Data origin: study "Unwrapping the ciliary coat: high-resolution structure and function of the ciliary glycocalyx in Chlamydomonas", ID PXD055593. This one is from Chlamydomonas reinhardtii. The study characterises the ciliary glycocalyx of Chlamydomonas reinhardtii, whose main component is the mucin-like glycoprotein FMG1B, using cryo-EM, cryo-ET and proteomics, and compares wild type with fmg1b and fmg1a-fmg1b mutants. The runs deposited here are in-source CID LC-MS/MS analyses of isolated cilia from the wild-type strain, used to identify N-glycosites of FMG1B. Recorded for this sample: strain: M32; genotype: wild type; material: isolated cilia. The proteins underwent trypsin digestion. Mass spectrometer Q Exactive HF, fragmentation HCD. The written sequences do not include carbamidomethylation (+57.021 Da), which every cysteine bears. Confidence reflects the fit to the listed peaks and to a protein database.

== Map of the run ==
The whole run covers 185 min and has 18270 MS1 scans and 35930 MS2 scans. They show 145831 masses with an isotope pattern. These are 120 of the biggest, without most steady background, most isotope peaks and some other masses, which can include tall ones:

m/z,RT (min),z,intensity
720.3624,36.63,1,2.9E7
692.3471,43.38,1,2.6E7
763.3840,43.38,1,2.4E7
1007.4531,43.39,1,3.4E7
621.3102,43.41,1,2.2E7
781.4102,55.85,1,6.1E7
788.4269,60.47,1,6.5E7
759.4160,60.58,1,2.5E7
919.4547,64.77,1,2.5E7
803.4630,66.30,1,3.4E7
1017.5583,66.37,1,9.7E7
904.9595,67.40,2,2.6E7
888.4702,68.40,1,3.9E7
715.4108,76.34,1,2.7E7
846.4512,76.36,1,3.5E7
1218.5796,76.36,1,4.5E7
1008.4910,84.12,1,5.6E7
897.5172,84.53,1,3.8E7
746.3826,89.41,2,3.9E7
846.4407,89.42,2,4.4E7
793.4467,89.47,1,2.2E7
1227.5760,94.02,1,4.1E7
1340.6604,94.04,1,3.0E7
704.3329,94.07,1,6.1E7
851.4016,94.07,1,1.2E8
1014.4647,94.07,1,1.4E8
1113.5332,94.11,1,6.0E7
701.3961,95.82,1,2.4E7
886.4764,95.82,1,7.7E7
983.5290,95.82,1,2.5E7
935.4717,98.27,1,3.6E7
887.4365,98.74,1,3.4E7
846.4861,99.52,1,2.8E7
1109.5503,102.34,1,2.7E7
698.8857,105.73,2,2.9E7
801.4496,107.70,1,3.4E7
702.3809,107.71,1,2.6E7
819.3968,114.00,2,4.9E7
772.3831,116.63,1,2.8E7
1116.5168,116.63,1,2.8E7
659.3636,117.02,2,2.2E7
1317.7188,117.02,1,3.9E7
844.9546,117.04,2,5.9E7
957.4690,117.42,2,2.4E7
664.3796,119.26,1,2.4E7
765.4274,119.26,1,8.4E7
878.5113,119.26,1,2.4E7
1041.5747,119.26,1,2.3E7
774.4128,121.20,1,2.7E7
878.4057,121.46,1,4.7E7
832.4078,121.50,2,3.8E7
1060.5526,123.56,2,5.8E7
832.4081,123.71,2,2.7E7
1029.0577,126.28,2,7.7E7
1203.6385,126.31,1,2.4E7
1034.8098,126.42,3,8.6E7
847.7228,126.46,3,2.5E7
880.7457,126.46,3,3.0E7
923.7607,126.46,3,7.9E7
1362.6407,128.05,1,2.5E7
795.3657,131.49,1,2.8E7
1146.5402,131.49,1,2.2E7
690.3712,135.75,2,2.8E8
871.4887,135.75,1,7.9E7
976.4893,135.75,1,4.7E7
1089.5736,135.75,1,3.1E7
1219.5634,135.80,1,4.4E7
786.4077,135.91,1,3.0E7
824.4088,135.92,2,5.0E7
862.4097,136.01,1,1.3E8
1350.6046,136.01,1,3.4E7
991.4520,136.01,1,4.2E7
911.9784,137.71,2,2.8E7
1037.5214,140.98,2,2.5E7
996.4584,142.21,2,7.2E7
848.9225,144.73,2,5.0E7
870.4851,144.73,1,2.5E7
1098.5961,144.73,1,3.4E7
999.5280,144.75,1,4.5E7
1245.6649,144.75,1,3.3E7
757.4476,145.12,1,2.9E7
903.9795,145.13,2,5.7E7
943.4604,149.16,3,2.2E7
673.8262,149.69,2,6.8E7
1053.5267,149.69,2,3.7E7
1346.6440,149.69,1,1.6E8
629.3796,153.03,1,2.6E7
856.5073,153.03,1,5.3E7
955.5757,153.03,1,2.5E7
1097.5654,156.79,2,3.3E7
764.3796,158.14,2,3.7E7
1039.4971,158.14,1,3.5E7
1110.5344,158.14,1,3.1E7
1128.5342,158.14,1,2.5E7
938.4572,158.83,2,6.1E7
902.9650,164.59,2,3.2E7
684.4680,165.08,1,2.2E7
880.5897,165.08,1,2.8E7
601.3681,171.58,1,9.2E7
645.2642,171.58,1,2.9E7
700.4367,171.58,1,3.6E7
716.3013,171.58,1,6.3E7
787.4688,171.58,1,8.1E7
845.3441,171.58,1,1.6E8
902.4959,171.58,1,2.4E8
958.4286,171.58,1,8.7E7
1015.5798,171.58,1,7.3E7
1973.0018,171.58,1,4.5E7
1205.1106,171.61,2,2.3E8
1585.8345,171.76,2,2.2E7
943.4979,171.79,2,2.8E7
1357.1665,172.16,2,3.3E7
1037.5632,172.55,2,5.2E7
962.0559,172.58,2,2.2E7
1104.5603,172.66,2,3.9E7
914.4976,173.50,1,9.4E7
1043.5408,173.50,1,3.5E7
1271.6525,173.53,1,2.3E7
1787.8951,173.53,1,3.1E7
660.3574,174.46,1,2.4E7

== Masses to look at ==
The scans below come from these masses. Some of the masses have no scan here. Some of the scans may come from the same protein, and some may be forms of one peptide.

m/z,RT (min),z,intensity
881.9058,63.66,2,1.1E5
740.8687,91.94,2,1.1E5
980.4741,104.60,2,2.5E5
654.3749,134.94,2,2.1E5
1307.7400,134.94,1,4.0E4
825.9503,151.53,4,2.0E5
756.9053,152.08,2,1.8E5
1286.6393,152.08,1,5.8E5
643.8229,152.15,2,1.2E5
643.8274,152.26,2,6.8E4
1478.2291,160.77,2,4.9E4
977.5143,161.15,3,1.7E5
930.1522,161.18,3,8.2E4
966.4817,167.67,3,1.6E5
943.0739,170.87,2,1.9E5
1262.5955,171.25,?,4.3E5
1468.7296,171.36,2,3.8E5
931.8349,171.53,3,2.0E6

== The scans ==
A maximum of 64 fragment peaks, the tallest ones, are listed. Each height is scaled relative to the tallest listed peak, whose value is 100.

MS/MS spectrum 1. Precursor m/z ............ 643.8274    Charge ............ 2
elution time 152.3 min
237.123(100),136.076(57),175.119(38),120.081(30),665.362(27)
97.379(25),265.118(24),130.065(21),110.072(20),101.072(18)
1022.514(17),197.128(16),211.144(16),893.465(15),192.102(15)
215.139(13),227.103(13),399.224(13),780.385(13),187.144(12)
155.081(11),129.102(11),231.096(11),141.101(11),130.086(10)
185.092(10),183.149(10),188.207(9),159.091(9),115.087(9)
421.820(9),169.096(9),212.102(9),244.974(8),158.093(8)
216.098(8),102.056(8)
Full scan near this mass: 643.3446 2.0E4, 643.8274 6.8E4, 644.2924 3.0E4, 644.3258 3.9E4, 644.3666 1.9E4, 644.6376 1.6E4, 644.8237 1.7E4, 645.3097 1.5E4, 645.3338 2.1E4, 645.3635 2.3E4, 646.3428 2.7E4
Hits: {"TYELDFETLR": "probable"}
Source protein: Uncharacterized protein (CHLRE_12g495250v5, A0A2K3D212)
Explained peaks:
- Imm-E, 102.06
- Imm-F, 120.08
- Imm-Y, 136.08
- y1-NH3, 158.09
- y1, 175.12
- internal TL-CO, 187.14
- internal TL-H2O, 197.13
- internal TL, 215.14
- internal ET, 231.10
- a2, 237.12
- b2, 265.12
- y5, 665.36
- y6, 780.39
- y7, 893.47
- y8, 1022.51

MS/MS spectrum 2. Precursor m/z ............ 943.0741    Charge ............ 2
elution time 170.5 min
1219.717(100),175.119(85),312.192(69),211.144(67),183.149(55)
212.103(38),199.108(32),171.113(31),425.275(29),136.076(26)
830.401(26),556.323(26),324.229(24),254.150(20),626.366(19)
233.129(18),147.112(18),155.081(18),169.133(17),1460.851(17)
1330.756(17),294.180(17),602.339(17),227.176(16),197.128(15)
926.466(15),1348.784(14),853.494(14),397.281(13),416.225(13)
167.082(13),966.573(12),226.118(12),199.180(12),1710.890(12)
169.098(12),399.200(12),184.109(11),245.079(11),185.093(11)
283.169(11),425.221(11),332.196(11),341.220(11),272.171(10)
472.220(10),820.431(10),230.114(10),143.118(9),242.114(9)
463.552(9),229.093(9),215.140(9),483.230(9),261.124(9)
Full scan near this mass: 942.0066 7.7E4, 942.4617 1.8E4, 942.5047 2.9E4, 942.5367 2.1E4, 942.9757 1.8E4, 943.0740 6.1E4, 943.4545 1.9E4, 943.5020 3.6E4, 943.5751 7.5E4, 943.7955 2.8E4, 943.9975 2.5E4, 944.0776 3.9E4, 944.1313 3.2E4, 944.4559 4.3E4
Hits: {"TPLLLQPGVLGVAPLPGSR": "secure"}
Source protein: Guanylate cyclase domain-containing protein (CHLRE_14g624450v5, A0A2K3CYA8)
Explained peaks:
- internal PG, 155.08
- internal AP, 169.10
- a2, 171.11
- y1, 175.12
- internal PL-CO, 183.15
- b2, 199.11
- internal LL-CO, 199.18
- internal PL, 211.14
- internal QP, 226.12
- internal LL, 227.18
- internal PGS, 242.11
- internal PGV, 254.15
- b3-H2O, 294.18
- b3, 312.19
- internal PLL, 324.23
- internal LGVA, 341.22
- a4, 397.28
- y4-NH3, 399.20
- y4, 416.23
- b4, 425.28
- y6, 626.37
- y9, 853.49
- y10, 966.57
- y13, 1219.72
- y14-NH3, 1330.76
- y15, 1460.85

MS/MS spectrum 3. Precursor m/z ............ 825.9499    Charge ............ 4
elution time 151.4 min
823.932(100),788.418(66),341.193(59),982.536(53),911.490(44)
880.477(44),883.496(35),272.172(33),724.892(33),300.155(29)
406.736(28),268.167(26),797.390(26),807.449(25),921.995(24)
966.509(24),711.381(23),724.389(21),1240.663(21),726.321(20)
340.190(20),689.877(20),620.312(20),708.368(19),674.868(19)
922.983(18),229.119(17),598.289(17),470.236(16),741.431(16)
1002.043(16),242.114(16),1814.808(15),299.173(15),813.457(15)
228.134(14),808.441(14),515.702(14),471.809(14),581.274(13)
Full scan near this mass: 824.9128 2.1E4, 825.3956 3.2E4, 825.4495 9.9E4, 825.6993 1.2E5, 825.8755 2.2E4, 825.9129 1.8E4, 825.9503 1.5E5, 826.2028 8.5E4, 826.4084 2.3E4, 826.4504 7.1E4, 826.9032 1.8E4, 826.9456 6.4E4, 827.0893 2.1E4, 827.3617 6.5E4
Hits: {"RVLAATEAALGADHAQALTSAANLASLLQEHGK isolated at M+2": "probable"}
Source protein: Uncharacterized protein (CHLRE_12g495250v5, A0A2K3D212)
Explained peaks:
- internal NL, 228.13
- internal ANL, 299.17
- y3, 341.19
- b8²⁺, 406.74
- y4, 470.24
- y5-NH3, 581.27
- y5, 598.29
- y6, 711.38
- b15²⁺, 724.39
- b15²⁺ 13C, 724.89
- b7, 741.43
- b16²⁺, 788.42
- y7-NH3, 807.45
- b17²⁺, 823.93
- b18²⁺, 880.48
- b9, 883.50
- y8, 911.49
- b19-H2O²⁺, 922.00
- y9, 982.54

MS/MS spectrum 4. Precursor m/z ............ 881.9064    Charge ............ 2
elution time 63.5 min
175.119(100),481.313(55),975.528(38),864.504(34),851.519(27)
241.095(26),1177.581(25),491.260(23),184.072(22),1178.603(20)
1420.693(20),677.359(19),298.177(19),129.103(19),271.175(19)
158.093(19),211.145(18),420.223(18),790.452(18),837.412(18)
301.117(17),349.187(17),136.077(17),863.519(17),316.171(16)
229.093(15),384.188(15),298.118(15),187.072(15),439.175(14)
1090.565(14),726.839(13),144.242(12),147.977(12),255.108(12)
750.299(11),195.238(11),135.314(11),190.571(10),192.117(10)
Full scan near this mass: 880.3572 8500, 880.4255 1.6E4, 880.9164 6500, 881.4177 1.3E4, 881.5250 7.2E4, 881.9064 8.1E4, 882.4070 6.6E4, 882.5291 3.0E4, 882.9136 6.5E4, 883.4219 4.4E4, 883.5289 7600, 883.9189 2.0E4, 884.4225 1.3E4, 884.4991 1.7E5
Hits: {"GGGGGGGGESDGGALSVAASSR": "secure"}
Source protein: Guanylate cyclase domain-containing protein (CHLRE_14g624450v5, A0A2K3CYA8)
Explained peaks:
- y1-NH3, 158.09
- y1, 175.12
- internal GE, 187.07
- b4, 229.09
- internal GGGE, 301.12
- y3, 349.19
- y4, 420.22
- b8-H2O, 439.18
- y5, 491.26
- y7, 677.36
- y8, 790.45
- y11, 975.53
- y12, 1090.57
- y13, 1177.58
- y16, 1420.69

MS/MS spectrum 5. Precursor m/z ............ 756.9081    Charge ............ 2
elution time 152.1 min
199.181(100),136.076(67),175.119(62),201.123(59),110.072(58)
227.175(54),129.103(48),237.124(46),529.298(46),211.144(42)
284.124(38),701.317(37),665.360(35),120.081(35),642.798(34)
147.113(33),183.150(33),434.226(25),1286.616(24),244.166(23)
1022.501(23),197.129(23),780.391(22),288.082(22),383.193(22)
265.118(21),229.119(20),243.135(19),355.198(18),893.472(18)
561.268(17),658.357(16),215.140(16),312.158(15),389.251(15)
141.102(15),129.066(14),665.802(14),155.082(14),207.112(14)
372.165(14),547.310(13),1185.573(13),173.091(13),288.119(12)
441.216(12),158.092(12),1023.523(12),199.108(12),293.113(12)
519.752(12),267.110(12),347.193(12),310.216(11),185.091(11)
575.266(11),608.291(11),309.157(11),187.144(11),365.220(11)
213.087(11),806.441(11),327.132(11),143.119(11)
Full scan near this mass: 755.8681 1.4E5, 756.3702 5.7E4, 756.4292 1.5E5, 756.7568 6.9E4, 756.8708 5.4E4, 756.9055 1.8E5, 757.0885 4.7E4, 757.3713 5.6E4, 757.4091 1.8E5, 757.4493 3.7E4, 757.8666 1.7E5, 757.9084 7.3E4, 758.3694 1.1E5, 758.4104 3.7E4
Against scan 1, the neutral mass is about 226.16 Da heavier. Shared peaks include that scan's y1, y5, y6, y7 and y8.
Hits: {"LLTYELDFETLR": "secure"}
Source protein: Uncharacterized protein (CHLRE_12g495250v5, A0A2K3D212)
Explained peaks:
- Imm-F, 120.08
- Imm-Y, 136.08
- y1-NH3, 158.09
- y1, 175.12
- a2, 199.18
- b2, 227.18
- b3-H2O, 310.22
- y3, 389.25
- y5, 665.36
- y6, 780.39
- y7, 893.47
- y8, 1022.50
- y9, 1185.57
- y10, 1286.62

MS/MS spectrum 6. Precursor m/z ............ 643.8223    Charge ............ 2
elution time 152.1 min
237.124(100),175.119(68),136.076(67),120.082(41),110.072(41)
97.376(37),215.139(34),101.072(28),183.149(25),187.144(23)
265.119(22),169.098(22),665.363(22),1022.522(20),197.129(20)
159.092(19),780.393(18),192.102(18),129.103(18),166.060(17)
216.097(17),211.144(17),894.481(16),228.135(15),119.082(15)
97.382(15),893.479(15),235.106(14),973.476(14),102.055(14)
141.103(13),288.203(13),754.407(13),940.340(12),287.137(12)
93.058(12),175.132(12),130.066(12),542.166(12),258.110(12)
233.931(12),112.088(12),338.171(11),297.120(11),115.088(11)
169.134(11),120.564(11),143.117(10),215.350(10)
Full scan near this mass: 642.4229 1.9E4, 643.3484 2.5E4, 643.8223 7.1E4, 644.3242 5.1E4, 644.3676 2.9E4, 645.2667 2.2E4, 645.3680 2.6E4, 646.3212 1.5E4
Same precursor as scan 1 and at about the same time. Recurring here: scan 1's b2, y1, y5, y6, y7 and y8.
Hits: {"TYELDFETLR": "secure"}
Source protein: Uncharacterized protein (CHLRE_12g495250v5, A0A2K3D212)
Explained peaks:
- Imm-E, 102.06
- Imm-R-NH3, 112.09
- Imm-F, 120.08
- Imm-Y, 136.08
- y1, 175.12
- a2, 237.12
- b2, 265.12
- y2, 288.20
- y5, 665.36
- y6, 780.39
- y7, 893.48
- y7 13C, 894.48
- y8, 1022.52

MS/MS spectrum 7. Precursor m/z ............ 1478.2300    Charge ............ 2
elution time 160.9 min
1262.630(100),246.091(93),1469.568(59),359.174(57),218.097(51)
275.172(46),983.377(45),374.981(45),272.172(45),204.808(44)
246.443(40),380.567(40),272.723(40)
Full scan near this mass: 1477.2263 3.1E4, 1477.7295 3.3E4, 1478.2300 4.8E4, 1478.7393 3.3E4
Hits: {"NMISGAAQADVCLLM[Oxidation]VPADGNFTTAIQK isolated at M+3": "uncertain"}
Source protein: Elongation factor Tu, chloroplastic (CHLRE_12g498600v5, A0A2K3D3E1), if the peptide is right
Explained peaks:
- a2, 218.10
- b2, 246.09
- y2, 275.17
- b3, 359.17
- y12, 1262.63

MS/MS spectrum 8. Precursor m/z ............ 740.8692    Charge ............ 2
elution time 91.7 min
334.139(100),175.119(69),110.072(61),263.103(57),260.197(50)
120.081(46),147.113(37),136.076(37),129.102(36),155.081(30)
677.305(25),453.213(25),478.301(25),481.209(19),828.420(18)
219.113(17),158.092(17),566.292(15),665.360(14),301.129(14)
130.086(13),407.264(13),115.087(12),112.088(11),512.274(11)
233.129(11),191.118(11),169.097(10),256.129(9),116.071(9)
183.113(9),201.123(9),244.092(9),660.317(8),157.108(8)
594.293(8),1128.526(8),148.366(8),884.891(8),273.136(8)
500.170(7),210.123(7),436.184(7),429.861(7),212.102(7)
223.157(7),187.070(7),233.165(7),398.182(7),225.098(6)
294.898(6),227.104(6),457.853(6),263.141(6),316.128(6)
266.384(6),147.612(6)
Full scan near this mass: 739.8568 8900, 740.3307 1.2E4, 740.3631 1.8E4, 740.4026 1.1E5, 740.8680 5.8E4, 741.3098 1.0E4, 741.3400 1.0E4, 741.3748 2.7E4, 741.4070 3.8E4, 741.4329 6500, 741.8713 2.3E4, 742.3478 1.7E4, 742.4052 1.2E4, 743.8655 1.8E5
Hits: {"PGTPYHYVIYDR": "secure"}
Source protein: Uncharacterized protein (CHLRE_12g495250v5, A0A2K3D212)
Explained peaks:
- Imm-H, 110.07
- Imm-R-NH3, 112.09
- Imm-Y, 136.08
- b2, 155.08
- y1-H2O, 157.11
- y1-NH3, 158.09
- y1, 175.12
- b3, 256.13
- internal PYH, 398.18
- y3-NH3, 436.18
- y3, 453.21
- y4, 566.29
- internal PYHYV, 660.32
- y5, 665.36
- y6, 828.42

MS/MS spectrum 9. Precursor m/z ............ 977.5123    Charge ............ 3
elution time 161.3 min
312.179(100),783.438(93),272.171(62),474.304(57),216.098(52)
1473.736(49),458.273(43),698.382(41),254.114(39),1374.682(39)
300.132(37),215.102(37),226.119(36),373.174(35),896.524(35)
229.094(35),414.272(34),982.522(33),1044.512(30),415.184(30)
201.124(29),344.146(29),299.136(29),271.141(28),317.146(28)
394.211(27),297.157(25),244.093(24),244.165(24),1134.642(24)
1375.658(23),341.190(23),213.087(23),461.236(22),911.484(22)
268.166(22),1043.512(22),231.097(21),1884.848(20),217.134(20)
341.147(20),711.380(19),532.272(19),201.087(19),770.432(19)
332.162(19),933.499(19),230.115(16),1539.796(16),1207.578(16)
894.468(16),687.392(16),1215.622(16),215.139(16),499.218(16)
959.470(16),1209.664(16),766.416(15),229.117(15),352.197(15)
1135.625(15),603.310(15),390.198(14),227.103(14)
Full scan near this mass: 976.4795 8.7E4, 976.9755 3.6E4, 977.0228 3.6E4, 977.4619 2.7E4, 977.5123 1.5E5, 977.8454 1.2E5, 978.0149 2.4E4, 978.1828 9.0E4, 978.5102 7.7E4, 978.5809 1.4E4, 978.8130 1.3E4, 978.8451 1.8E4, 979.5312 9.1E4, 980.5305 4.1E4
Hits: {"AATEAALGADHAQALTSAANLASLLQEHGK": "probable"}
Source protein: Uncharacterized protein (CHLRE_12g495250v5, A0A2K3D212)
Explained peaks:
- b3-H2O, 226.12
- y3, 341.19
- b4, 373.17
- y6, 711.38
- y8-NH3, 894.47
- y8, 911.48
- y9, 982.52
- b13, 1207.58
- y11, 1209.66
- b15-NH3, 1374.68
- y15, 1539.80

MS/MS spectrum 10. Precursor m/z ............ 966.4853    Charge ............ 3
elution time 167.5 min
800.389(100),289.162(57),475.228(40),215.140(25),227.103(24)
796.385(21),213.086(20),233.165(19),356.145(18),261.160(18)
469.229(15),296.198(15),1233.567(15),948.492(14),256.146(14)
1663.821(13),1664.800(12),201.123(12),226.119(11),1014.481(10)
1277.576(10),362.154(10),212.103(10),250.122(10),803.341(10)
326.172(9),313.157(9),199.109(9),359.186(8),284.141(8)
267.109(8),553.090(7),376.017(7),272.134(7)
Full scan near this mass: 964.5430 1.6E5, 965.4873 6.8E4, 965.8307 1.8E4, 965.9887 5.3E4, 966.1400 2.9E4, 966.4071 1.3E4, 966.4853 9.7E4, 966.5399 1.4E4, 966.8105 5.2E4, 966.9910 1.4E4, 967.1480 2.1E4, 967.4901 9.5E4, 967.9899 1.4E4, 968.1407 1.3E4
Hits: {"APWPEELLCHPDAAPVVVDPLDADNR isolated at M+1": "uncertain"}
Source protein: Guanylate cyclase domain-containing protein (CHLRE_14g624450v5, A0A2K3CYA8), if the peptide is right
Explained peaks:
- internal PE-CO, 199.11
- internal PD, 213.09
- internal PE, 227.10
- internal PW-CO, 256.15
- y2-NH3, 272.13
- internal PW, 284.14
- y2, 289.16
- internal PVV, 296.20
- internal DPL, 326.17
- internal PEE, 356.15
- internal PEEL, 469.23
- y4, 475.23
- y7, 800.39
- y9, 1014.48
- b10, 1233.57
- y16, 1663.82

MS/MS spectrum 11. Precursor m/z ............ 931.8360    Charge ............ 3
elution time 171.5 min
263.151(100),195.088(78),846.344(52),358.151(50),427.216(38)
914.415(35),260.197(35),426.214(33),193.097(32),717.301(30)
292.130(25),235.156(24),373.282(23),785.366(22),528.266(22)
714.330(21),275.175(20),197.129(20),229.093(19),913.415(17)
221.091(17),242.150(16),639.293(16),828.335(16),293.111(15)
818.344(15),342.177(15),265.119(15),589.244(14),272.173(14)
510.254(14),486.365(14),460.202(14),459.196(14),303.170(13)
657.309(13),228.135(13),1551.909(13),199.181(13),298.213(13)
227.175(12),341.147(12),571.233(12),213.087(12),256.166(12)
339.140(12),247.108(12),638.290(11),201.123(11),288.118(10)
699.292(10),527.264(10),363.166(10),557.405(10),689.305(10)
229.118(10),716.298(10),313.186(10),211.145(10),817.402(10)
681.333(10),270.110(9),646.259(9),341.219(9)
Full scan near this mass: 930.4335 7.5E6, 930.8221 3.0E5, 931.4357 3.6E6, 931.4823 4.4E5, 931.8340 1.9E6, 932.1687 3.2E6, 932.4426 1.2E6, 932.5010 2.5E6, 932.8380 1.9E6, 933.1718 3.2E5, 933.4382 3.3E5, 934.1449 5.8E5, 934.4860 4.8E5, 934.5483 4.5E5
Hits: {"ALAGYESALGGDHPDTLGAVNNLALLLK": "probable"}
Source protein: Uncharacterized protein (CHLRE_12g495250v5, A0A2K3D212)
Explained peaks:
- b3, 256.17
- y2, 260.20
- b4, 313.19
- y3, 373.28
- y4, 486.37
- y5, 557.41
- y15, 1551.91

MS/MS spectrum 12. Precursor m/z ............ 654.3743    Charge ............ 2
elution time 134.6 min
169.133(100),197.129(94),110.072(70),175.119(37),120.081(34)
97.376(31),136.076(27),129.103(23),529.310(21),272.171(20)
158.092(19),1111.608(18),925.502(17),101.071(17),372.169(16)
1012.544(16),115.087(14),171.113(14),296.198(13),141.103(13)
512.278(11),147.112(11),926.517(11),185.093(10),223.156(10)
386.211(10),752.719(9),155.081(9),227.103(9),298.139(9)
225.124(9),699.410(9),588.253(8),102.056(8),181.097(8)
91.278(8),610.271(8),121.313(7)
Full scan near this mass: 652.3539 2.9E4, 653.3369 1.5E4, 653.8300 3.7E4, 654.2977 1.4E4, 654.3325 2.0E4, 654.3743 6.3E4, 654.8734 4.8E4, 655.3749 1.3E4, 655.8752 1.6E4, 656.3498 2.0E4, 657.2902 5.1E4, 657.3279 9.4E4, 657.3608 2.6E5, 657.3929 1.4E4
Hits: {"PVVSPEAVPGSLR": "secure"}
Source protein: Guanylate cyclase domain-containing protein (CHLRE_14g624450v5, A0A2K3CYA8)
Explained peaks:
- Imm-E, 102.06
- internal PG, 155.08
- y1-NH3, 158.09
- a2, 169.13
- internal AV, 171.11
- y1, 175.12
- internal SP, 185.09
- b2, 197.13
- internal PE, 227.10
- b3, 296.20
- internal PEA, 298.14
- y5-NH3, 512.28
- y5, 529.31
- y7, 699.41
- y9, 925.50
- y10, 1012.54
- y11, 1111.61

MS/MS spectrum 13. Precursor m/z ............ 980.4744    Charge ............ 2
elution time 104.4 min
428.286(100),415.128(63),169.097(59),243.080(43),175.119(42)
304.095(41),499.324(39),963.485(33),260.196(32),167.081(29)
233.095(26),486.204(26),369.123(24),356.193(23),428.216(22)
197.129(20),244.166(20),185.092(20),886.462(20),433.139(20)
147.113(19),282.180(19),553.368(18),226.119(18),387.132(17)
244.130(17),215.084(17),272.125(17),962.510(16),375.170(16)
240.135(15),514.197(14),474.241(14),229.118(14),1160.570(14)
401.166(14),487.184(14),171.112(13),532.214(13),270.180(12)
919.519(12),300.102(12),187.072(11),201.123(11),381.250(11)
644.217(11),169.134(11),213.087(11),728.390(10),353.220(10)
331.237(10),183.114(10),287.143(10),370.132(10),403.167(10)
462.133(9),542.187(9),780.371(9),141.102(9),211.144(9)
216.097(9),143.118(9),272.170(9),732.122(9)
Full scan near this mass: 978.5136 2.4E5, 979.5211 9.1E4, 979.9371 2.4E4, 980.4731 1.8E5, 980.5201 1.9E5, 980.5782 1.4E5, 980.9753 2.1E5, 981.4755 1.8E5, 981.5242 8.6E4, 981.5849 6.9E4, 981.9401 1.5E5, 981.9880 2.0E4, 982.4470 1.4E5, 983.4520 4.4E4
Hits: {"EMGDVVAVTGDGTNDAPALK": "probable"}
Source protein: Calcium-transporting ATPase (CHLRE_09g388850v5, A0A2K3DDM4)
Explained peaks:
- y1, 147.11
- a2, 233.10
- internal APA, 240.14
- b2-H2O, 243.08
- y2, 260.20
- internal VVA, 270.18
- internal GDV, 272.13
- internal PAL, 282.18
- b3-H2O, 300.10
- internal MGD, 304.10
- y3, 331.24
- internal APAL, 353.22
- internal MGDV, 403.17
- b4-H2O, 415.13
- y4, 428.29
- b4, 433.14
- y5, 499.32
- b5-H2O, 514.20
- b5, 532.21
- y7, 728.39
- y9, 886.46

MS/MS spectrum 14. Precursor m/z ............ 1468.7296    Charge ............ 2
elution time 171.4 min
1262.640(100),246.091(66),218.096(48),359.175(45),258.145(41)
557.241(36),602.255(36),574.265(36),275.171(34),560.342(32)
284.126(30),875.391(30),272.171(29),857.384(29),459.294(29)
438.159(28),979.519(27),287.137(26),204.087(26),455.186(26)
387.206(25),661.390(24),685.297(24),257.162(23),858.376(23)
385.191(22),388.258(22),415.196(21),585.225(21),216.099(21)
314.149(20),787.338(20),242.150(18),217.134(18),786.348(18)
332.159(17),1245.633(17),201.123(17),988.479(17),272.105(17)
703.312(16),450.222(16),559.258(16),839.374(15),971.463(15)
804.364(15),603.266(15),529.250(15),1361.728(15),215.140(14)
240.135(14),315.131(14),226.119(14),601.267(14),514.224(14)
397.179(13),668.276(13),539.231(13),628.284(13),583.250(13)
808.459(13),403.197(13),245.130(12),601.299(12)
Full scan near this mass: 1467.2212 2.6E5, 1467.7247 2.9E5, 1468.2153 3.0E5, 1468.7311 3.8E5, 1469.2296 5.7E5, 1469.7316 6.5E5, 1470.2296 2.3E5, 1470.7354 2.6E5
Hits: {"NMISGAAQADVCLLMVPADGNFTTAIQK": "probable"}
Source protein: Elongation factor Tu, chloroplastic (CHLRE_12g498600v5, A0A2K3D3E1)
Explained peaks:
- internal SGA, 216.10
- a2, 218.10
- b2, 246.09
- y2-H2O, 257.16
- y2-NH3, 258.15
- y2, 275.17
- internal PAD, 284.13
- internal SGAA, 287.14
- internal QAD, 315.13
- b3, 359.18
- internal CLL, 387.21
- y3, 388.26
- internal PADGN, 455.19
- y4, 459.29
- b6-NH3, 557.24
- y5, 560.34
- b6, 574.27
- internal PADGNF, 602.26
- b7-NH3, 628.28
- y6, 661.39
- y7, 808.46
- y9, 979.52
- y12, 1262.64

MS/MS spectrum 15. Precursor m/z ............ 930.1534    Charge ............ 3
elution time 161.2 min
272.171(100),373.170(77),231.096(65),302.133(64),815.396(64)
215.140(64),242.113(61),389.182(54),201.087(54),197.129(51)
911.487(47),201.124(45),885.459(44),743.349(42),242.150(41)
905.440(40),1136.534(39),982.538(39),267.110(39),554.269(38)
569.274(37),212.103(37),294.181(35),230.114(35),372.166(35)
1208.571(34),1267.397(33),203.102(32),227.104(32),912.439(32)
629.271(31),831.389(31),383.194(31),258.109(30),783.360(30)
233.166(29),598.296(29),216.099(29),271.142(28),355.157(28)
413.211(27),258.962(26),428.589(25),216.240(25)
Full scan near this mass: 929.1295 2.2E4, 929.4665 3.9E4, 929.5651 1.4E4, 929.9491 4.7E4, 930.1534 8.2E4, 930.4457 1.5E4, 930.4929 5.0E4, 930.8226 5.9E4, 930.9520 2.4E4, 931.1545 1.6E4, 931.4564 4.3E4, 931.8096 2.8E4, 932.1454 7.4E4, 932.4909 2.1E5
Relative to scan 9, the neutral mass is about 142.08 Da lighter. The peaks in common include scan 9's y8 and y9. Shifted by that mass: that scan's b4 to 231.10 (b2 here).
Hits: {"TEAALGADHAQALTSAANLASLLQEHGK": "probable"}
Source protein: Uncharacterized protein (CHLRE_12g495250v5, A0A2K3D212)
Explained peaks:
- a2, 203.10
- internal SAA-H2O, 212.10
- internal SAA, 230.11
- b2, 231.10
- internal ALG, 242.15
- b3, 302.13
- b4-H2O, 355.16
- b4, 373.17
- y5, 598.30
- y8, 911.49
- y9, 982.54
- b12, 1136.53

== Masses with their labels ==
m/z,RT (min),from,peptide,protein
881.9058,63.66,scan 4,GGGGGGGGESDGGALSVAASSR,Guanylate cyclase domain-containing protein (A0A2K3CYA8)
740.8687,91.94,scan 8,PGTPYHYVIYDR,Uncharacterized protein (A0A2K3D212)
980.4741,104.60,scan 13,EMGDVVAVTGDGTNDAPALK,Calcium-transporting ATPase (A0A2K3DDM4)
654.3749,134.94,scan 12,PVVSPEAVPGSLR,Guanylate cyclase domain-containing protein (A0A2K3CYA8)
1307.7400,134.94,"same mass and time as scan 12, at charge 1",PVVSPEAVPGSLR,Guanylate cyclase domain-containing protein (A0A2K3CYA8)
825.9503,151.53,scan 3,RVLAATEAALGADHAQALTSAANLASLLQEHGK isolated at M+2,Uncharacterized protein (A0A2K3D212)
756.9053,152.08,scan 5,LLTYELDFETLR,Uncharacterized protein (A0A2K3D212)
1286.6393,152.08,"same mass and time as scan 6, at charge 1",TYELDFETLR,Uncharacterized protein (A0A2K3D212)
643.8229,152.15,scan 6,TYELDFETLR,Uncharacterized protein (A0A2K3D212)
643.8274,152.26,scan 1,TYELDFETLR,Uncharacterized protein (A0A2K3D212)
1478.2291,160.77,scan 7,NMISGAAQADVCLLM[Oxidation]VPADGNFTTAIQK isolated at M+3 (uncertain),"Elongation factor Tu, chloroplastic (A0A2K3D3E1), if the peptide is right"
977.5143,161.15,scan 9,AATEAALGADHAQALTSAANLASLLQEHGK,Uncharacterized protein (A0A2K3D212)
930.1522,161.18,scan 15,TEAALGADHAQALTSAANLASLLQEHGK,Uncharacterized protein (A0A2K3D212)
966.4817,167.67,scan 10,APWPEELLCHPDAAPVVVDPLDADNR isolated at M+1 (uncertain),"Guanylate cyclase domain-containing protein (A0A2K3CYA8), if the peptide is right"
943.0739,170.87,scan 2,TPLLLQPGVLGVAPLPGSR,Guanylate cyclase domain-containing protein (A0A2K3CYA8)
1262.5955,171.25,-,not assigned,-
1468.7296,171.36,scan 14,NMISGAAQADVCLLMVPADGNFTTAIQK,"Elongation factor Tu, chloroplastic (A0A2K3D3E1)"
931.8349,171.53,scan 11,ALAGYESALGGDHPDTLGAVNNLALLLK,Uncharacterized protein (A0A2K3D212)

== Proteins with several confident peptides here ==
- Scans 1, 3, 5, 6, 8, 9, 11 and 15: 7 peptides of Uncharacterized protein (CHLRE_12g495250v5, A0A2K3D212). These scans cover residues 166-177, 289-300, 405-437 and 532-559 of its 730 residues.
- Scans 2, 4 and 12: 3 peptides of Guanylate cyclase domain-containing protein (CHLRE_14g624450v5, A0A2K3CYA8). These scans cover residues 461-479, 1598-1610 and 2399-2420 of its 2458 residues. Scan 10 may belong here too.